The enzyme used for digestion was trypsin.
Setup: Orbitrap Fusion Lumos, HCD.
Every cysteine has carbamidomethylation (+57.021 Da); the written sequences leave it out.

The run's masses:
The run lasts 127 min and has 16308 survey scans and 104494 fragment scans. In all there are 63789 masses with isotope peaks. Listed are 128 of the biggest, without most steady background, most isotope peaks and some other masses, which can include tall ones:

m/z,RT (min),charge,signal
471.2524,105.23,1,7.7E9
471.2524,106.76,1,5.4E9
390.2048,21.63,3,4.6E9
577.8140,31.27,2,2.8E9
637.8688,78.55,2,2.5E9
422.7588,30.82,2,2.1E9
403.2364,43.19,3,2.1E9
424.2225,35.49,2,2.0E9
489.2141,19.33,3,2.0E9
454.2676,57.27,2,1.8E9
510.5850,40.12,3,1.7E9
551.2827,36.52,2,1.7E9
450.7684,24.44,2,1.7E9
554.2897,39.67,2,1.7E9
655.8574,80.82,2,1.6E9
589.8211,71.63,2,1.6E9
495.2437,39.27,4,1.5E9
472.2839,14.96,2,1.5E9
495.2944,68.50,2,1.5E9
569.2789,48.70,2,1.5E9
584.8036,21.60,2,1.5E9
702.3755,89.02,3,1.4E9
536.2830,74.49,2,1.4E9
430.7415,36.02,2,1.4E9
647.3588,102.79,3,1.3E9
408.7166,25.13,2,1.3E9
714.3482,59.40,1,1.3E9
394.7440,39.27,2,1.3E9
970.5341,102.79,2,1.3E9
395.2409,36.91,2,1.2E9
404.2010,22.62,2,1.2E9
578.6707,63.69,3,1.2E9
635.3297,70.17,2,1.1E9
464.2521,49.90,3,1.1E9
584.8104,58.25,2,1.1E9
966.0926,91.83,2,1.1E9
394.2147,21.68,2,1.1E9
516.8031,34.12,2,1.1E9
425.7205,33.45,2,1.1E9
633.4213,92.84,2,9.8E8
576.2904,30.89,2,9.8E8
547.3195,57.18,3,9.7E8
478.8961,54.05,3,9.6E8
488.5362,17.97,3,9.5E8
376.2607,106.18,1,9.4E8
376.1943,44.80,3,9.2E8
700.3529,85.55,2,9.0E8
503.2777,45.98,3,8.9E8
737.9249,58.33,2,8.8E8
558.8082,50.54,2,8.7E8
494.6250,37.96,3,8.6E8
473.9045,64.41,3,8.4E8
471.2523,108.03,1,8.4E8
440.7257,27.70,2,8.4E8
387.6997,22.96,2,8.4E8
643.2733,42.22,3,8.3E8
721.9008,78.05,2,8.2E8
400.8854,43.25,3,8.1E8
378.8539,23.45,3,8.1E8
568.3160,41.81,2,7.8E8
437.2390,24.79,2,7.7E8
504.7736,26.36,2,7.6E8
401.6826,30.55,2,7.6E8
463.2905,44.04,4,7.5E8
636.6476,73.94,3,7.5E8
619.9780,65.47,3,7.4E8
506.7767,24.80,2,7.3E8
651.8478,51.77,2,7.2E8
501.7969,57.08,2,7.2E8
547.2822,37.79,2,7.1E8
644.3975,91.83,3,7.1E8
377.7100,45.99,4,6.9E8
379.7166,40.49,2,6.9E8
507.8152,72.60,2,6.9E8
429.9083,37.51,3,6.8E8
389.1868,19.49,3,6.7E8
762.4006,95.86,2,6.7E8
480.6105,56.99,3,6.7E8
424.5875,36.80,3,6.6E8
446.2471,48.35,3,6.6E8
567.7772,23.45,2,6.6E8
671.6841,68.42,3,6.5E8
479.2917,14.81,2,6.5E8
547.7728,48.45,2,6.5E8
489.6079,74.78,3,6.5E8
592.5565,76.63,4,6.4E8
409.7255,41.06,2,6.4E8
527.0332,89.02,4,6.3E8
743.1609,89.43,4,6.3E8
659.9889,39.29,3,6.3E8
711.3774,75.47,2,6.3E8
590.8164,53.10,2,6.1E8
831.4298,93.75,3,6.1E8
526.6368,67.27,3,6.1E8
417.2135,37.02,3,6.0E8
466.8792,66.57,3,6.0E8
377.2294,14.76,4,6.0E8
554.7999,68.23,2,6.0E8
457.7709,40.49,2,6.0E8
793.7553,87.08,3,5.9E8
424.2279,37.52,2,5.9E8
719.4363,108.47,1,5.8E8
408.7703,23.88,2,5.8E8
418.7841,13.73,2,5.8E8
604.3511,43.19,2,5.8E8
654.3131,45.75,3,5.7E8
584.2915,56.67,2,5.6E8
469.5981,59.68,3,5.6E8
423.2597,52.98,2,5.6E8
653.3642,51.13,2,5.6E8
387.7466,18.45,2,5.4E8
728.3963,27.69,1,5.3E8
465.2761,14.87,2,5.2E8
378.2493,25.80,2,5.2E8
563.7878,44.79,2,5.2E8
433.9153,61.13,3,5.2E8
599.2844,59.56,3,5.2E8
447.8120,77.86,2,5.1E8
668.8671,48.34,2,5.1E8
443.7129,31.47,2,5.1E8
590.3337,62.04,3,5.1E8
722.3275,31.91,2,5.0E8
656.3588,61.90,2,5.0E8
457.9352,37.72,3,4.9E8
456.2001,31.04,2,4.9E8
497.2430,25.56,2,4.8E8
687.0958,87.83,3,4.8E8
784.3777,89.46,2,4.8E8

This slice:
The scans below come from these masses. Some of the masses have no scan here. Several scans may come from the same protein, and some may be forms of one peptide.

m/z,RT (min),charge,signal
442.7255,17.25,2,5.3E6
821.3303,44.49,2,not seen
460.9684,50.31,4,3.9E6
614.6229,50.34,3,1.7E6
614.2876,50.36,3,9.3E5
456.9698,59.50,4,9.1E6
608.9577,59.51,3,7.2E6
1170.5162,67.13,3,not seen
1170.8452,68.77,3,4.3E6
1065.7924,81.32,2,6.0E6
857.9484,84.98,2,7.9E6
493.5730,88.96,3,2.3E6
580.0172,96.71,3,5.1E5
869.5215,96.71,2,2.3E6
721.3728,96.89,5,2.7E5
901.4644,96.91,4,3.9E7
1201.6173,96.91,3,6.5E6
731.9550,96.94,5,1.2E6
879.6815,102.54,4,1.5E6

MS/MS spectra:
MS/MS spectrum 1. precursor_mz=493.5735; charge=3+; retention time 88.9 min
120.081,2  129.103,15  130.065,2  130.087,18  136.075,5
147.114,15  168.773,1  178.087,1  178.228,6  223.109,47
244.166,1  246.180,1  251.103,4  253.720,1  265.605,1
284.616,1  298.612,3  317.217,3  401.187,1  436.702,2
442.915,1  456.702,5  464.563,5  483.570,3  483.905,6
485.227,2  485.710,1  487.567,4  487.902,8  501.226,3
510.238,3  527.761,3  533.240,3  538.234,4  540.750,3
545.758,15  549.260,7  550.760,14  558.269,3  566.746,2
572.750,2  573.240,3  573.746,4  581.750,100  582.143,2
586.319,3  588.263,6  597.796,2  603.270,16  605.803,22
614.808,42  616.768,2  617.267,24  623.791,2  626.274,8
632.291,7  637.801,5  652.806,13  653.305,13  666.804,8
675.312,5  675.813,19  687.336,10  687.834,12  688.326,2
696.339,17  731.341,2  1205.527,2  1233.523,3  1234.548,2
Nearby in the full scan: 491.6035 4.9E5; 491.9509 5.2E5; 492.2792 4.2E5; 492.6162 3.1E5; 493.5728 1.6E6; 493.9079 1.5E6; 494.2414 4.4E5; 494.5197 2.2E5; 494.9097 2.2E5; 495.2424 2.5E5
Labelled peaks: 147.11 (y1), 246.18 (y2), 317.22 (y3), 617.27 (y5), 558.27 (y9 2+), 614.81 (y10 2+), 696.34 (y11 2+), 464.56 (y11 3+), 251.10 (b2), 1233.52 (b10), 129.10 (y1-H2O), 130.09 (y1-NH3), 485.23 (y8-H2O 2+), 549.26 (y9-H2O 2+), 605.80 (y10-H2O 2+), 687.34 (y11-H2O 2+), 687.83 (y11-NH3 2+), 223.11 (a2), 1205.53 (a10), 487.57 (p-H2O 3+), 487.90 (p-NH3 3+), 120.08 (immonium F), 136.08 (immonium Y)
Assignment: SYIQLWAFDAVK, carrying a calcium ion in place of two protons (+37.947 Da) at an undetermined site, probability 90%

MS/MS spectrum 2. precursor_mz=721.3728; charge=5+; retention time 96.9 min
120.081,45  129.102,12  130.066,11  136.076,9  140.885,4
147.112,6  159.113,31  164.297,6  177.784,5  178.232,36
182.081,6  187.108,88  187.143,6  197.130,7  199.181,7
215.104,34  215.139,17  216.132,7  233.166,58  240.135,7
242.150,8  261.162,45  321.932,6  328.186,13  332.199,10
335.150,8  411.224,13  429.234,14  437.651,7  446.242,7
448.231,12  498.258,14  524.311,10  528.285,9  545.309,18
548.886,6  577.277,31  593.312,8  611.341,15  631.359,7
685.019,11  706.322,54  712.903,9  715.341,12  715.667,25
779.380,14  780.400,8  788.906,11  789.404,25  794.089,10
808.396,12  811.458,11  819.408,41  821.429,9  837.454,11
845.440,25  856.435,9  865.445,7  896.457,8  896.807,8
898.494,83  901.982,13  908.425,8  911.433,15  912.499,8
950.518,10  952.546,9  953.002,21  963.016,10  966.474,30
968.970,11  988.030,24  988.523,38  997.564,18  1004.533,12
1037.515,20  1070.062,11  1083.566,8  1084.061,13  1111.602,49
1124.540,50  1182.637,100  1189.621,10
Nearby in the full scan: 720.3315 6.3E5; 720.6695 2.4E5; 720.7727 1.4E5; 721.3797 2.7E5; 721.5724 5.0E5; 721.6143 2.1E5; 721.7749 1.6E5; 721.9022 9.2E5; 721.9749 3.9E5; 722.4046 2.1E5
Labelled peaks: 335.15 (y2), 448.23 (y3), 577.28 (y4), 706.32 (y5), 819.41 (y6), 966.47 (y7), 1037.52 (y8), 1124.54 (y9), 215.10 (b2), 328.19 (b3), 429.23 (b4), 794.09 (b22 3+), 411.22 (b4-H2O), 524.31 (b5-H2O), 187.11 (a2), 332.20 (internal AFL), 120.08 (immonium F)
Assignment: DVLTIIEKPTGSKQPAGCLENQVSAFLEEICR, probability 90%

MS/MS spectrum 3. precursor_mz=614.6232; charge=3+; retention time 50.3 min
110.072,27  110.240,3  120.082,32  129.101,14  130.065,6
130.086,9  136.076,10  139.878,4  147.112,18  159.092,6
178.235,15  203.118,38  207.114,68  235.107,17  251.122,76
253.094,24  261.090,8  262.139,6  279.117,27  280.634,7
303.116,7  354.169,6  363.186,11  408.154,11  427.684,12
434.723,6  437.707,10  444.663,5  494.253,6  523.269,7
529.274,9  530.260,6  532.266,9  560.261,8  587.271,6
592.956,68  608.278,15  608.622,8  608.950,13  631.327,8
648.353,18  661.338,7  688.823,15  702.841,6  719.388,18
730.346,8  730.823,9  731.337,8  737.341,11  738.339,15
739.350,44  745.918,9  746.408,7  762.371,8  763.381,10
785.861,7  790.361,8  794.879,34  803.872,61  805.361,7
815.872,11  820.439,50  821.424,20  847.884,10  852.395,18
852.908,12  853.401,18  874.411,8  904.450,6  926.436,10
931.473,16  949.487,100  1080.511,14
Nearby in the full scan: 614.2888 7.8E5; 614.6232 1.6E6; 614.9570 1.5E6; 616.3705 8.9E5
Labelled peaks: 147.11 (y1), 262.14 (y2), 363.19 (y3), 737.34 (y6), 874.41 (y7), 437.71 (y7 2+), 494.25 (y8 2+), 738.34 (y12 2+), 794.88 (y13 2+), 530.26 (y13 3+), 852.40 (y14 2+), 253.09 (b2), 560.26 (b5), 280.63 (b5 2+), 354.17 (b6 2+), 427.68 (b7 2+), 790.36 (b13 2+), 847.88 (b14 2+), 129.10 (y1-H2O), 130.09 (y1-NH3), 730.82 (b12-H2O 2+), 532.27 (a5), 592.96 (p-CH4SO 3+), 608.28 (p-H2O 3+), 608.62 (p-NH3 3+), 110.07 (immonium H), 120.08 (immonium F)
Assignment: HDLGHFM(ox)LHCLTTDK via the M+1 peak, probability 99%

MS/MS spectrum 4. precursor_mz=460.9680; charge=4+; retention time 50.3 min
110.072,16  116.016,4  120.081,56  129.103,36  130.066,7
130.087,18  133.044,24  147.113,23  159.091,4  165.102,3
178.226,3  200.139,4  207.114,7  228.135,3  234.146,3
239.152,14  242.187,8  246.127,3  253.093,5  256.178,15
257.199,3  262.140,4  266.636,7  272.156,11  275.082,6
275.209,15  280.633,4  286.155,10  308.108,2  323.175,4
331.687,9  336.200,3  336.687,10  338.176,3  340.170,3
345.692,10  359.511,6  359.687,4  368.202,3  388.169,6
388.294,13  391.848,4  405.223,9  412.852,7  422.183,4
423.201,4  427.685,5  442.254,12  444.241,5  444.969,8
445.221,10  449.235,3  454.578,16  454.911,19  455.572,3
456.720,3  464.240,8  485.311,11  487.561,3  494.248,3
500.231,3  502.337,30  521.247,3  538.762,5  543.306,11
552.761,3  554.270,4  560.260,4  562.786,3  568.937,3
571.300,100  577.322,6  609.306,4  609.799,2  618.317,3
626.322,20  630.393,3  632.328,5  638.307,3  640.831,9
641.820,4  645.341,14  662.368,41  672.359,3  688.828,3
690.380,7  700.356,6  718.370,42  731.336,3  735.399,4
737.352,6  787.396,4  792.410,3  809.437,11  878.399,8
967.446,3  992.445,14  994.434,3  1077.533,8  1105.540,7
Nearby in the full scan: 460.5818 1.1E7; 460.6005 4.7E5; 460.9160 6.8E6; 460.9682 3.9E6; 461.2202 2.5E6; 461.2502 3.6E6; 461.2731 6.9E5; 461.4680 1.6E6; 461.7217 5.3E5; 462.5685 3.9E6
Labelled peaks: 147.11 (y1), 262.14 (y2), 464.24 (y4), 577.32 (y5), 737.35 (y6), 494.25 (y8 2+), 253.09 (b2), 423.20 (b4), 560.26 (b5), 280.63 (b5 2+), 427.69 (b7 2+), 967.45 (b8), 552.76 (b9 2+), 422.18 (b10 3+), 129.10 (y1-H2O), 130.09 (y1-NH3), 444.97 (p-CH4SO 4+), 110.07 (immonium H), 120.08 (immonium F), 133.04 (immonium C(cam)), 445.22 (p-CH4SO 4+ isotope)
Assignment: HDLGHFM(ox)LHCLTTDK, probability 99%
Another precursor seems to contribute: VRWEFCNLKK, charge 3, m/z 460.58; its peaks: 256.18 (b2), 275.21 (y2), 388.29 (y3), 502.34 (y4), 571.30 (b4), 662.37 (y5), 718.37 (b5), 809.44 (y6), 878.40 (b6), 992.45 (b7)

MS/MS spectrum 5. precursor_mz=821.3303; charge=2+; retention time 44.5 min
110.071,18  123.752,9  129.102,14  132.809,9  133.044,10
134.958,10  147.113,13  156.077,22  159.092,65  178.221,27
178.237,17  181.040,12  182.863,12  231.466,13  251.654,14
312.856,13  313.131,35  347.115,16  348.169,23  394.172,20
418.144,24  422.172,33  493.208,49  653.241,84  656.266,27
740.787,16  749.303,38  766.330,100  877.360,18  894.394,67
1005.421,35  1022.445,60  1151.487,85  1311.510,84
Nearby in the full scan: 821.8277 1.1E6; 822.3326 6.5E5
Labelled peaks: 147.11 (y1), 422.17 (y3), 493.21 (y4), 653.24 (y5), 766.33 (y6), 894.39 (y7), 1022.45 (y8), 1151.49 (y9), 1311.51 (y10), 656.27 (y10 2+), 749.30 (y11 2+), 129.10 (y1-H2O), 877.36 (y7-NH3), 1005.42 (y8-NH3), 740.79 (y11-NH3 2+), 313.13 (b3-H2O), 418.14 (internal CEQ), 133.04 (immonium C(cam)), 159.09 (immonium W)
Assignment: GSWCEQQLCACDK, probability 99%

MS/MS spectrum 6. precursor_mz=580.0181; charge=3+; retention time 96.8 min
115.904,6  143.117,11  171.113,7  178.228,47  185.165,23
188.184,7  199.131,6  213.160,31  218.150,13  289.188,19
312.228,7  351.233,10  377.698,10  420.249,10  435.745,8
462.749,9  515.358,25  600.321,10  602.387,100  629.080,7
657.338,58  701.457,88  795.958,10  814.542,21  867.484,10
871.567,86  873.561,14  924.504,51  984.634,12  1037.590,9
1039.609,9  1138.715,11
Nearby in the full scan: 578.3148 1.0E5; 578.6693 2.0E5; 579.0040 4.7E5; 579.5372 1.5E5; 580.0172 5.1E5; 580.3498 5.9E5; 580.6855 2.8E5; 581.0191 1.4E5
Labelled peaks: 218.15 (y2), 289.19 (y3), 515.36 (y5), 602.39 (y6), 701.46 (y7), 351.23 (y7 2+), 814.54 (y8), 871.57 (y9), 984.63 (y10), 1138.72 (y12), 213.16 (b2), 312.23 (b3), 600.32 (b6), 657.34 (b7), 867.48 (b9), 924.50 (b10), 1037.59 (b11), 185.17 (a2), 143.12 (internal IG-CO), 171.11 (internal IG)
Assignment: VLVCGAGPIGLVSLLAAK, probability 99%

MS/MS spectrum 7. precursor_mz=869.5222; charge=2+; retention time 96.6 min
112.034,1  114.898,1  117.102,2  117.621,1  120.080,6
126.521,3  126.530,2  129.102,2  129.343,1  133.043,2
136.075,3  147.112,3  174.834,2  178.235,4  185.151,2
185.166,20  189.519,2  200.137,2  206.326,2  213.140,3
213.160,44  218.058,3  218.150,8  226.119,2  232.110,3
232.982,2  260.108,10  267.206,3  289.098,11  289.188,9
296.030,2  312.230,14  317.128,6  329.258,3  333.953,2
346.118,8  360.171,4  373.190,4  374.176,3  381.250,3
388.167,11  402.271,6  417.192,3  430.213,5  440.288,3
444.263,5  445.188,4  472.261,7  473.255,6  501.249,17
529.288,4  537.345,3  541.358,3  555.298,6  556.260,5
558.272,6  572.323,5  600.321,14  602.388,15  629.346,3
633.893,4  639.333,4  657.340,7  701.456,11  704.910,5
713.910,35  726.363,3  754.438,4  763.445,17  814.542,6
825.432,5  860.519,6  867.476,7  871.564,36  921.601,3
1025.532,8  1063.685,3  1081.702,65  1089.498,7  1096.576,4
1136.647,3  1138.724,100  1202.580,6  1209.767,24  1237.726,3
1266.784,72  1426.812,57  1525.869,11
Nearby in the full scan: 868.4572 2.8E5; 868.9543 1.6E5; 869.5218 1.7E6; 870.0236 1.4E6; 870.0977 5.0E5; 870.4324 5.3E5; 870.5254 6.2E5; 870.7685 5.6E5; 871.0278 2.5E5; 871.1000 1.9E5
The same neutral mass as scan 6, in a different charge state and at about the same time. Recurring here: scan 6's b9, y2, y3, y6, y7, y8, y9 and y12.
Labelled peaks: 147.11 (y1), 218.15 (y2), 289.19 (y3), 402.27 (y4), 602.39 (y6), 701.46 (y7), 814.54 (y8), 871.56 (y9), 1081.70 (y11), 541.36 (y11 2+), 1138.72 (y12), 1209.77 (y13), 1266.78 (y14), 633.89 (y14 2+), 1426.81 (y15), 713.91 (y15 2+), 1525.87 (y16), 763.45 (y16 2+), 213.16 (b2), 312.23 (b3), 472.26 (b4), 529.29 (b5), 600.32 (b6), 657.34 (b7), 867.48 (b9), 1136.65 (b12), 129.10 (y1-H2O), 1063.69 (y11-H2O), 704.91 (y15-H2O 2+), 754.44 (y16-H2O 2+), 639.33 (b7-H2O), 185.17 (a2), 444.26 (a4), 572.32 (a6), 629.35 (a7), 860.52 (p-H2O 2+), 218.06 (internal CG), 226.12 (internal AGP), 232.11 (internal VC-CO), 260.11 (internal VC), 289.10 (internal CGA), 317.13 (internal VCG), 346.12 (internal CGAG), 373.19 (internal LVC), 381.25 (internal PIGL), 388.17 (internal VCGA), 430.21 (internal LVCG), 133.04 (immonium C(cam))
Assignment: VLVCGAGPIGLVSLLAAK, probability 99%

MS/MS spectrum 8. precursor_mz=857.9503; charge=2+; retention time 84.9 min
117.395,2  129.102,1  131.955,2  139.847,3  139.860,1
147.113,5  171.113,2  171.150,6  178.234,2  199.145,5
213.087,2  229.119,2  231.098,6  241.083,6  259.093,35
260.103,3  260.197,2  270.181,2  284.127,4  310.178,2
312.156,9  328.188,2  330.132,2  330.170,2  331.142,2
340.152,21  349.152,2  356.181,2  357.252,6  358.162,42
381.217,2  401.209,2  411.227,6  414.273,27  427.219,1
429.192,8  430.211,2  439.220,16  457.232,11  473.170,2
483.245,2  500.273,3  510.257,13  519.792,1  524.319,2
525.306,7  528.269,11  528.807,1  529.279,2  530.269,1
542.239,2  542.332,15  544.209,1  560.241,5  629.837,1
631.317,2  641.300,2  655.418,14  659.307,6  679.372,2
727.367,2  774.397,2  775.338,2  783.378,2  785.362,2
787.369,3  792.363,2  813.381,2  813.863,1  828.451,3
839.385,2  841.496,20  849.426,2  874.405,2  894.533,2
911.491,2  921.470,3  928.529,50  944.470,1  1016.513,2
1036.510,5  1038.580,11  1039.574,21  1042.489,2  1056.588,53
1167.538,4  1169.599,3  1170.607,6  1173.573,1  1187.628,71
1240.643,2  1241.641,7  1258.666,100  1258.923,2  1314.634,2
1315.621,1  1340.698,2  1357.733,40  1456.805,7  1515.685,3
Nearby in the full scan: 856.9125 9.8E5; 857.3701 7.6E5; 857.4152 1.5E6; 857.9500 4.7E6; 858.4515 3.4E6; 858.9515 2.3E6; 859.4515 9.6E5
Labelled peaks: 147.11 (y1), 260.20 (y2), 357.25 (y3), 414.27 (y4), 542.33 (y5), 655.42 (y6), 841.50 (y7), 928.53 (y8), 1056.59 (y9), 1187.63 (y10), 1258.67 (y11), 629.84 (y11 2+), 1357.73 (y12), 679.37 (y12 2+), 1456.81 (y13), 259.09 (b2), 358.16 (b3), 457.23 (b4), 528.27 (b5), 659.31 (b6), 787.37 (b7), 874.41 (b8), 1173.57 (b10), 129.10 (y1-H2O), 525.31 (y5-NH3), 1038.58 (y9-H2O), 519.79 (y9-H2O 2+), 1170.61 (y10-NH3), 1241.64 (y11-NH3), 1340.70 (y12-NH3), 241.08 (b2-H2O), 340.15 (b3-H2O), 439.22 (b4-H2O), 510.26 (b5-H2O), 641.30 (b6-H2O), 231.10 (a2), 330.17 (a3), 500.27 (a5), 631.32 (a6), 171.11 (internal VA), 171.15 (internal VV-CO), 199.15 (internal VV), 229.12 (internal EV), 270.18 (internal VVA), 310.18 (internal EVV-H2O), 328.19 (internal EVV), 430.21 (internal VAMQ)
Assignment: EEVVAMQSWLQGPLK, probability 99%

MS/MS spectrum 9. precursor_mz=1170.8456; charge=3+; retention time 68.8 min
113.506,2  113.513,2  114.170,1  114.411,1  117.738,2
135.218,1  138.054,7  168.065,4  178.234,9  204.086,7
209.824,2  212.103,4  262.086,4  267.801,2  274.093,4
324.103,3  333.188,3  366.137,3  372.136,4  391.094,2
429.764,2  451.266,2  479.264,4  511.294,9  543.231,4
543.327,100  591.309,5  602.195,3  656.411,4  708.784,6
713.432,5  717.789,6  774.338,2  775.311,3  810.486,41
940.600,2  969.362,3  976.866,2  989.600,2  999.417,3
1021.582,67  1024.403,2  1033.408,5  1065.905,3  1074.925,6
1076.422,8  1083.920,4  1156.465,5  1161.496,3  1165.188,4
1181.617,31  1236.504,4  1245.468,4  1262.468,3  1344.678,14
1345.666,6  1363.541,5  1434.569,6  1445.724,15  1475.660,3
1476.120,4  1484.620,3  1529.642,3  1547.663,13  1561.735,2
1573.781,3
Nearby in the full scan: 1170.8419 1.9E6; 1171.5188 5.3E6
Labelled peaks: 333.19 (y3), 543.33 (y5), 656.41 (y6), 713.43 (y7), 810.49 (y8), 1021.58 (y10), 511.29 (y10 2+), 1181.62 (y11), 591.31 (y11 2+), 1344.68 (y12), 1445.72 (y13), 1573.78 (y15), 262.09 (b2), 775.31 (b7), 1076.42 (b9), 1262.47 (b11), 1363.54 (b12), 1434.57 (b13), 717.79 (b13 2+), 1547.66 (b14), 774.34 (b14 2+), 969.36 (b17 2+), 1033.41 (b19 2+), 1083.92 (b20 2+), 1245.47 (b22 2+), 1484.62 (b27 2+), 372.14 (b3-H2O), 602.20 (b6-NH3), 708.78 (b13-H2O 2+), 1529.64 (b14-H2O), 1024.40 (b19-H2O 2+), 1074.93 (b20-H2O 2+), 1156.47 (b21-H2O 2+), 212.10 (internal PN), 324.10 (internal YC), 391.09 (internal CDD), 479.26 (internal PNPGI)
Assignment: TCQGN(deam)GRWDGETAICDDGATYCPNPGIPLGTR, probability 85%

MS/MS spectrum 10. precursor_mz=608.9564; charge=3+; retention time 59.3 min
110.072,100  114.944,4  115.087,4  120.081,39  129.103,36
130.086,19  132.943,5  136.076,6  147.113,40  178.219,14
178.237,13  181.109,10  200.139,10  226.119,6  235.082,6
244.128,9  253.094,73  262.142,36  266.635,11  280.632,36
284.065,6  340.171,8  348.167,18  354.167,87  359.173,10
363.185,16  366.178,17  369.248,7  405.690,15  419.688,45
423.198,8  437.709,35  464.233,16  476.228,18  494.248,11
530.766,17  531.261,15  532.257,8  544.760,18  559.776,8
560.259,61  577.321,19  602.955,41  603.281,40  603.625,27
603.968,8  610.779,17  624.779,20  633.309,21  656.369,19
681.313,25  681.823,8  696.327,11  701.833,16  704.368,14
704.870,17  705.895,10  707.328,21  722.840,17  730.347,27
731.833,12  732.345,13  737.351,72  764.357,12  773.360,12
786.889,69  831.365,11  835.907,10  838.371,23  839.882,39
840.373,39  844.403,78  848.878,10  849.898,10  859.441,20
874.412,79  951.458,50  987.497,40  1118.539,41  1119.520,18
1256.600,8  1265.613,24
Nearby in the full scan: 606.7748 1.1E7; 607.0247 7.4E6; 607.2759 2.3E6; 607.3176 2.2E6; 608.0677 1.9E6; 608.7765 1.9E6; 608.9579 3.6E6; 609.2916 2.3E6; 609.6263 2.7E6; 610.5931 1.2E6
Compared with scan 4, this peptide measures about 16.00 Da lighter. Shared peaks include scan 4's b5, b5 2+, y1, y2, y4, y5, y6 and y8 2+. Moved by the same mass, divided by the ion's charge: scan 4's b7 2+ to 419.69, b8 to 951.46, b9 2+ to 544.76.
Labelled peaks: 147.11 (y1), 262.14 (y2), 363.19 (y3), 464.23 (y4), 577.32 (y5), 737.35 (y6), 874.41 (y7), 437.71 (y7 2+), 987.50 (y8), 494.25 (y8 2+), 1118.54 (y9), 559.78 (y9 2+), 1265.61 (y10), 633.31 (y10 2+), 701.83 (y11 2+), 730.35 (y12 2+), 786.89 (y13 2+), 844.40 (y14 2+), 253.09 (b2), 366.18 (b3), 423.20 (b4), 560.26 (b5), 280.63 (b5 2+), 707.33 (b6), 354.17 (b6 2+), 838.37 (b7), 419.69 (b7 2+), 951.46 (b8), 476.23 (b8 2+), 544.76 (b9 2+), 624.78 (b10 2+), 681.31 (b11 2+), 731.83 (b12 2+), 839.88 (b14 2+), 129.10 (y1-H2O), 130.09 (y1-NH3), 244.13 (y2-H2O), 235.08 (b2-H2O), 348.17 (b3-H2O), 722.84 (b12-H2O 2+), 773.36 (b13-H2O 2+), 602.96 (p-H2O 3+), 603.28 (p-NH3 3+), 110.07 (immonium H), 120.08 (immonium F)
Assignment: HDLGHFMLHCLTTDK, probability 99%

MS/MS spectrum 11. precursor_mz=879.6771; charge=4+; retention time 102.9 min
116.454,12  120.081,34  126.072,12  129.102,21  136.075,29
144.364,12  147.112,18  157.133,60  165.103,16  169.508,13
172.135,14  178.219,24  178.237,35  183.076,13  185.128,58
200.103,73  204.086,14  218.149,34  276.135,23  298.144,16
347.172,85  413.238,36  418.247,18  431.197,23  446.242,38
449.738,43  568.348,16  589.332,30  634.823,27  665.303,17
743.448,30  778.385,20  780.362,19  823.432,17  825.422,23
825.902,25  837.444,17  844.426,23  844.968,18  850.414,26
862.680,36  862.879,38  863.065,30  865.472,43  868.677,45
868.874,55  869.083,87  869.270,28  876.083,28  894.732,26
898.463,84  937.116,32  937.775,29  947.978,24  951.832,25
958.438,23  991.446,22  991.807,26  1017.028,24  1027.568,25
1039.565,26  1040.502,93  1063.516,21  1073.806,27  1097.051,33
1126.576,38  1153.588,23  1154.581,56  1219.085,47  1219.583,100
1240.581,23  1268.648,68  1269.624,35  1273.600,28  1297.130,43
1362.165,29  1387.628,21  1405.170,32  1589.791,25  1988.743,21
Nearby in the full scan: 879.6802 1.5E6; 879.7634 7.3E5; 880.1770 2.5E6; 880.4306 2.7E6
Labelled peaks: 147.11 (y1), 218.15 (y2), 589.33 (y5), 898.46 (y8), 449.74 (y8 2+), 1268.65 (y11), 634.82 (y11 2+), 825.42 (y14 2+), 1040.50 (y18 2+), 1097.05 (y19 2+), 1154.58 (y20 2+), 1219.09 (y21 2+), 1297.13 (y23 2+), 1405.17 (y25 2+), 937.12 (y25 3+), 185.13 (b2), 413.24 (b4), 129.10 (y1-H2O), 1153.59 (y10-H2O), 157.13 (a2), 431.20 (internal LGEM), 136.08 (immonium Y), 1219.58 (y21 2+ isotope)
Assignment: ALIDMYSEGVEDLGEMIMHLPLCPPDQKDAK, probability 90%

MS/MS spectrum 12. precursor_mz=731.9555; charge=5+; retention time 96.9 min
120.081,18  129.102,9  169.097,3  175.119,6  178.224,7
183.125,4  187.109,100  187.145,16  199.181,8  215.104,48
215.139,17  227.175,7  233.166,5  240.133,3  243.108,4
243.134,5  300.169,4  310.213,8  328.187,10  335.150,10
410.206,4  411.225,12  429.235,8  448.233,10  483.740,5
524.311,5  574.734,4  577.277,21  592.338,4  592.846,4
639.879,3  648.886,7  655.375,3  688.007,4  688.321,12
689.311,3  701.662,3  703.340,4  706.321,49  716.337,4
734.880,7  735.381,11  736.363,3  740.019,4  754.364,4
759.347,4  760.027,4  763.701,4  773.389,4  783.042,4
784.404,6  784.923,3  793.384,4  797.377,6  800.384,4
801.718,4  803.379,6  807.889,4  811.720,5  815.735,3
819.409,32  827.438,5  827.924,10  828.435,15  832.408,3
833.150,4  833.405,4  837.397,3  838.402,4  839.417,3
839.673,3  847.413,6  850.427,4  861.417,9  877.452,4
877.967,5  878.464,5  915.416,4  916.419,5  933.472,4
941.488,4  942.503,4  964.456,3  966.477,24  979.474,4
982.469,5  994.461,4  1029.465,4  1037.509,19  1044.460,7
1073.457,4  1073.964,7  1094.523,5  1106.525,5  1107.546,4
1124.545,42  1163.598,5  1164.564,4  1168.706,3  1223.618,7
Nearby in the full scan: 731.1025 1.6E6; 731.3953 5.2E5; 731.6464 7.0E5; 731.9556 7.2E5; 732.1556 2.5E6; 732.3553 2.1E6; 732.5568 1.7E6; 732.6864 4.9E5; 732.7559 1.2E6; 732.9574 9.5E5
Labelled peaks: 175.12 (y1), 335.15 (y2), 448.23 (y3), 577.28 (y4), 706.32 (y5), 819.41 (y6), 410.21 (y6 2+), 966.48 (y7), 483.74 (y7 2+), 1037.51 (y8), 1124.55 (y9), 1223.62 (y10), 1073.46 (y18 2+), 915.42 (y24 3+), 215.10 (b2), 328.19 (b3), 429.24 (b4), 811.72 (b22 3+), 1106.53 (y9-H2O), 411.23 (b4-H2O), 524.31 (b5-H2O), 187.11 (a2), 169.10 (internal PA), 187.15 (internal LT-CO), 199.18 (internal II-CO), 215.14 (internal LT), 227.18 (internal II), 243.11 (internal NQ), 243.13 (internal IE), 120.08 (immonium F), 1073.96 (y18 2+ isotope)
Assignment: DVLTIIEKPTGSKQPAGCLENQVSAFLEEICR with an iron(III) ion in place of three protons (+52.911 Da) (unlocalised), probability 40%

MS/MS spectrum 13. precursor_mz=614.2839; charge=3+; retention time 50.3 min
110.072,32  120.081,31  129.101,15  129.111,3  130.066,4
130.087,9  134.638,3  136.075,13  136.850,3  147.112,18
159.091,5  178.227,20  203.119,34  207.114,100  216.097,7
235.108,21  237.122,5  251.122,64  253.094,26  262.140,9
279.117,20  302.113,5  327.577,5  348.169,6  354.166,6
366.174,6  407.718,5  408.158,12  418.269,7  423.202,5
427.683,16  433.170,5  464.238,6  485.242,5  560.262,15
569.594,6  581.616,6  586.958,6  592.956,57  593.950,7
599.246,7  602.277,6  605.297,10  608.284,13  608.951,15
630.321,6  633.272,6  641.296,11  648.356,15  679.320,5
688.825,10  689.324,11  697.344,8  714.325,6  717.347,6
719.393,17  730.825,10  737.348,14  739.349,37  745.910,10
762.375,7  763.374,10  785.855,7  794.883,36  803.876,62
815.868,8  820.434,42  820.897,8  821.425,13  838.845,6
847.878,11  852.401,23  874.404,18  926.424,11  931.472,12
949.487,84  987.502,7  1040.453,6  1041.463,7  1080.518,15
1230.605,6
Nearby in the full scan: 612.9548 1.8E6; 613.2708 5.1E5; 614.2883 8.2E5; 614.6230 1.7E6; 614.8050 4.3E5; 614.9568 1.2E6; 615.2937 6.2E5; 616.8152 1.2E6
Same neutral mass as scan 4, at another charge and at about the same time. Recurring here: scan 4's b2, b4, b5, b7 2+, y1, y2, y4 and y6.
Labelled peaks: 147.11 (y1), 262.14 (y2), 464.24 (y4), 737.35 (y6), 874.40 (y7), 987.50 (y8), 641.30 (y10 2+), 794.88 (y13 2+), 852.40 (y14 2+), 253.09 (b2), 366.17 (b3), 423.20 (b4), 560.26 (b5), 354.17 (b6 2+), 427.68 (b7 2+), 689.32 (b11 2+), 847.88 (b14 2+), 129.10 (y1-H2O), 130.09 (y1-NH3), 485.24 (y8-H2O 2+), 348.17 (b3-H2O), 730.83 (b12-H2O 2+), 592.96 (p-CH4SO 3+), 608.28 (p-H2O 3+), 110.07 (immonium H), 120.08 (immonium F)
Assignment: HDLGHFM(ox)LHCLTTDK, probability 90%

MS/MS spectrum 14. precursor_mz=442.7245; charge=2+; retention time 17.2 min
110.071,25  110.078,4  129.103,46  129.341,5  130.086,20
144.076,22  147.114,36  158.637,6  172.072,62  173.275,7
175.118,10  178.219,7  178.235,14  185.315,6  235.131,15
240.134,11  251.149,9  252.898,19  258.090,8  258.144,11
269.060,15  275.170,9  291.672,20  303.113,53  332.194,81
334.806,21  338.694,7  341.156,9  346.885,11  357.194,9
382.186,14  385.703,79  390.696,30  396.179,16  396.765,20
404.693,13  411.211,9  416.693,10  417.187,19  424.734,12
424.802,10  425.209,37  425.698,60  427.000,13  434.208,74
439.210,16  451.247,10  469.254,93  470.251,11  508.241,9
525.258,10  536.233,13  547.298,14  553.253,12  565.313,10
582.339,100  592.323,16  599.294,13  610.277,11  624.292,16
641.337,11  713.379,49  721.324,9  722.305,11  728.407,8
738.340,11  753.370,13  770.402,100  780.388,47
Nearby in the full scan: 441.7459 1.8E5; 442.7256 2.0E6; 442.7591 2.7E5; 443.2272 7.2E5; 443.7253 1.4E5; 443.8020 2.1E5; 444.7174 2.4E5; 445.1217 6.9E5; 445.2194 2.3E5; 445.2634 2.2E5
Labelled peaks: 147.11 (y1), 275.17 (y2), 332.19 (y3), 469.25 (y4), 235.13 (y4 2+), 582.34 (y5), 291.67 (y5 2+), 713.38 (y6), 357.19 (y6 2+), 770.40 (y7), 385.70 (y7 2+), 172.07 (b2), 303.11 (b3), 553.25 (b5), 610.28 (b6), 738.34 (b7), 129.10 (y1-H2O), 130.09 (y1-NH3), 258.14 (y2-NH3), 565.31 (y5-NH3), 753.37 (y7-NH3), 536.23 (b5-NH3), 144.08 (a2), 434.21 (p-NH3 2+), 251.15 (internal LH), 110.07 (immonium H)
Assignment: NGMLHGQK, probability 99%

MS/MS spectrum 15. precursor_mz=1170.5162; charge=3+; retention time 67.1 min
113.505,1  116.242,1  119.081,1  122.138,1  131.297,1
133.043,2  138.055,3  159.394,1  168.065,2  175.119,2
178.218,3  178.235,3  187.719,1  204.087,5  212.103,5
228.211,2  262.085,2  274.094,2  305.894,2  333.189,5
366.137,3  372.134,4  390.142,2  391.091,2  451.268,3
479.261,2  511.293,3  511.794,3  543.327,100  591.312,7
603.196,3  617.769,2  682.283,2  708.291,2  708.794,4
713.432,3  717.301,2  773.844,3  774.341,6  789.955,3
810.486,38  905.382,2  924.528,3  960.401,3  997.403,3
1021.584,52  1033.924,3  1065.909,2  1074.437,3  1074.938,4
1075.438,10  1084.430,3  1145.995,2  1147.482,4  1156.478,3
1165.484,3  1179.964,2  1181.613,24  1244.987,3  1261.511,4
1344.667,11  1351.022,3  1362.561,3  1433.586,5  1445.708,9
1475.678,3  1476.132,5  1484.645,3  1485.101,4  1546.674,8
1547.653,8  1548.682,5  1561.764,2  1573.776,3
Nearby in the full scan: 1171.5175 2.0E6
Relative to scan 9, the neutral mass is about 0.99 Da lighter. Recurring here: scan 9's y8, y10, y10 2+, y11, y11 2+, y12, y13 and y15. Shifted by that mass, divided by the ion's charge: scan 9's b7 to 774.34, b9 to 1075.44, b12 to 1362.56, b13 to 1433.59, b13 2+ to 717.30.
Labelled peaks: 175.12 (y1), 333.19 (y3), 543.33 (y5), 713.43 (y7), 810.49 (y8), 924.53 (y9), 1021.58 (y10), 511.29 (y10 2+), 1181.61 (y11), 591.31 (y11 2+), 1344.67 (y12), 1445.71 (y13), 1573.78 (y15), 262.09 (b2), 390.14 (b3), 774.34 (b7), 960.40 (b8), 1075.44 (b9), 1261.51 (b11), 1362.56 (b12), 1433.59 (b13), 717.30 (b13 2+), 1546.67 (b14), 773.84 (b14 2+), 997.40 (b18 2+), 1244.99 (b22 2+), 372.13 (b3-H2O), 708.29 (b13-H2O 2+), 708.79 (b13-NH3 2+), 1074.44 (b20-H2O 2+), 1074.94 (b20-NH3 2+), 212.10 (internal PN), 391.09 (internal CDD), 479.26 (internal PNPGI), 133.04 (immonium C(cam))
Assignment: TCQGNGRWDGETAICDDGATYCPNPGIPLGTR, probability 99%

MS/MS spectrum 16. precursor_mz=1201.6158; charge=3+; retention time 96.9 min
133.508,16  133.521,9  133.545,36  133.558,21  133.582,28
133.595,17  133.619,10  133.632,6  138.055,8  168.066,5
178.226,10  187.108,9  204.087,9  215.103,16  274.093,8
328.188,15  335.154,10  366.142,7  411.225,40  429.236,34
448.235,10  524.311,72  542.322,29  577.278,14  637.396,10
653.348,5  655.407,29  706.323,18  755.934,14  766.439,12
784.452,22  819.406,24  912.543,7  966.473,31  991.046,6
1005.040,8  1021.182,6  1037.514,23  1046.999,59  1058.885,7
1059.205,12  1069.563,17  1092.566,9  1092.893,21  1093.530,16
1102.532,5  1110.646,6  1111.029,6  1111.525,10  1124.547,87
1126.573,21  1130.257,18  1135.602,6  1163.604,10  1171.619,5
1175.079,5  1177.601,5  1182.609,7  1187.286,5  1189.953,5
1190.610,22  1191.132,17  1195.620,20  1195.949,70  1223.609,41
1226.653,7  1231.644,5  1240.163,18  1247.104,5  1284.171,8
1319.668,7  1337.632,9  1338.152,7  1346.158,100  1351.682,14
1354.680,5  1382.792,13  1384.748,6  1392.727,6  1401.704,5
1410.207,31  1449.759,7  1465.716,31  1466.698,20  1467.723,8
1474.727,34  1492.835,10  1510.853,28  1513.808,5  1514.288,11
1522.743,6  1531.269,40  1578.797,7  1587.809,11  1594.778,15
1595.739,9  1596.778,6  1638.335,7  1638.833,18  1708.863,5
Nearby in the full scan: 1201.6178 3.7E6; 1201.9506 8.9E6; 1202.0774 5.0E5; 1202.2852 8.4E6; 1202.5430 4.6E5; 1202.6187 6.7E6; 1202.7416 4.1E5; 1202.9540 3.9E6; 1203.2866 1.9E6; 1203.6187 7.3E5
The same neutral mass as scan 2, in a different charge state and at about the same time. Shared peaks include that scan's y2, y3, y4, y5, y6, y7, y8 and y9.
Labelled peaks: 335.15 (y2), 448.24 (y3), 577.28 (y4), 706.32 (y5), 819.41 (y6), 966.47 (y7), 1037.51 (y8), 1124.55 (y9), 1223.61 (y10), 1351.68 (y11), 1465.72 (y12), 1594.78 (y13), 1047.00 (y18 2+), 1111.03 (y19 2+), 1175.08 (y20 2+), 1247.10 (y22 2+), 1346.16 (y24 2+), 1410.21 (y25 2+), 1474.73 (y26 2+), 1531.27 (y27 2+), 1587.81 (y28 2+), 1638.34 (y29 2+), 1130.26 (y30 3+), 215.10 (b2), 328.19 (b3), 429.24 (b4), 542.32 (b5), 655.41 (b6), 784.45 (b7), 912.54 (b8), 1110.65 (b10), 1382.79 (b13), 1510.85 (b14), 755.93 (b14 2+), 1005.04 (b19 2+), 1069.56 (b20 2+), 1190.61 (b22 2+), 1240.16 (b23 2+), 1392.73 (b26 2+), 1337.63 (y24-NH3 2+), 1401.70 (y25-NH3 2+), 1522.74 (y27-NH3 2+), 1578.80 (y28-H2O 2+), 411.23 (b4-H2O), 524.31 (b5-H2O), 637.40 (b6-H2O), 766.44 (b7-H2O), 1492.84 (b14-H2O), 1231.64 (b23-NH3 2+), 187.11 (a2), 1195.62 (p-H2O 3+), 1195.95 (p-NH3 3+), 1111.53 (y19 2+ isotope), 1638.83 (y29 2+ isotope)
Assignment: DVLTIIEKPTGSKQPAGCLENQVSAFLEEICR, probability 99%

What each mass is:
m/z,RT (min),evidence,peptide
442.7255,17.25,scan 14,NGMLHGQK
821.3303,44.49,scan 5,GSWCEQQLCACDK
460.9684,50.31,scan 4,HDLGHFM(ox)LHCLTTDK
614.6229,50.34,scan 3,HDLGHFM(ox)LHCLTTDK via the M+1 peak
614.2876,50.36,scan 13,HDLGHFM(ox)LHCLTTDK
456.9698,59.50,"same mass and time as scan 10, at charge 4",HDLGHFMLHCLTTDK
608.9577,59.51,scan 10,HDLGHFMLHCLTTDK
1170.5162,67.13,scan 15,TCQGNGRWDGETAICDDGATYCPNPGIPLGTR
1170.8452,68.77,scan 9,TCQGN(deam)GRWDGETAICDDGATYCPNPGIPLGTR
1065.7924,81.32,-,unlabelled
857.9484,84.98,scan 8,EEVVAMQSWLQGPLK
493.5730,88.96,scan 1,"SYIQLWAFDAVK and a calcium ion in place of two protons (+37.947 Da), position not fixed by the fragments"
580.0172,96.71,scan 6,VLVCGAGPIGLVSLLAAK
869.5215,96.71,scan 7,VLVCGAGPIGLVSLLAAK
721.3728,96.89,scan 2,DVLTIIEKPTGSKQPAGCLENQVSAFLEEICR
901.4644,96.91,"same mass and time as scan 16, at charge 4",DVLTIIEKPTGSKQPAGCLENQVSAFLEEICR
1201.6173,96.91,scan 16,DVLTIIEKPTGSKQPAGCLENQVSAFLEEICR
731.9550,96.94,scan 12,"DVLTIIEKPTGSKQPAGCLENQVSAFLEEICR, carrying an iron(III) ion in place of three protons (+52.911 Da) at an undetermined site (only a guess)"
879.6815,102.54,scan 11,ALIDMYSEGVEDLGEMIMHLPLCPPDQKDAK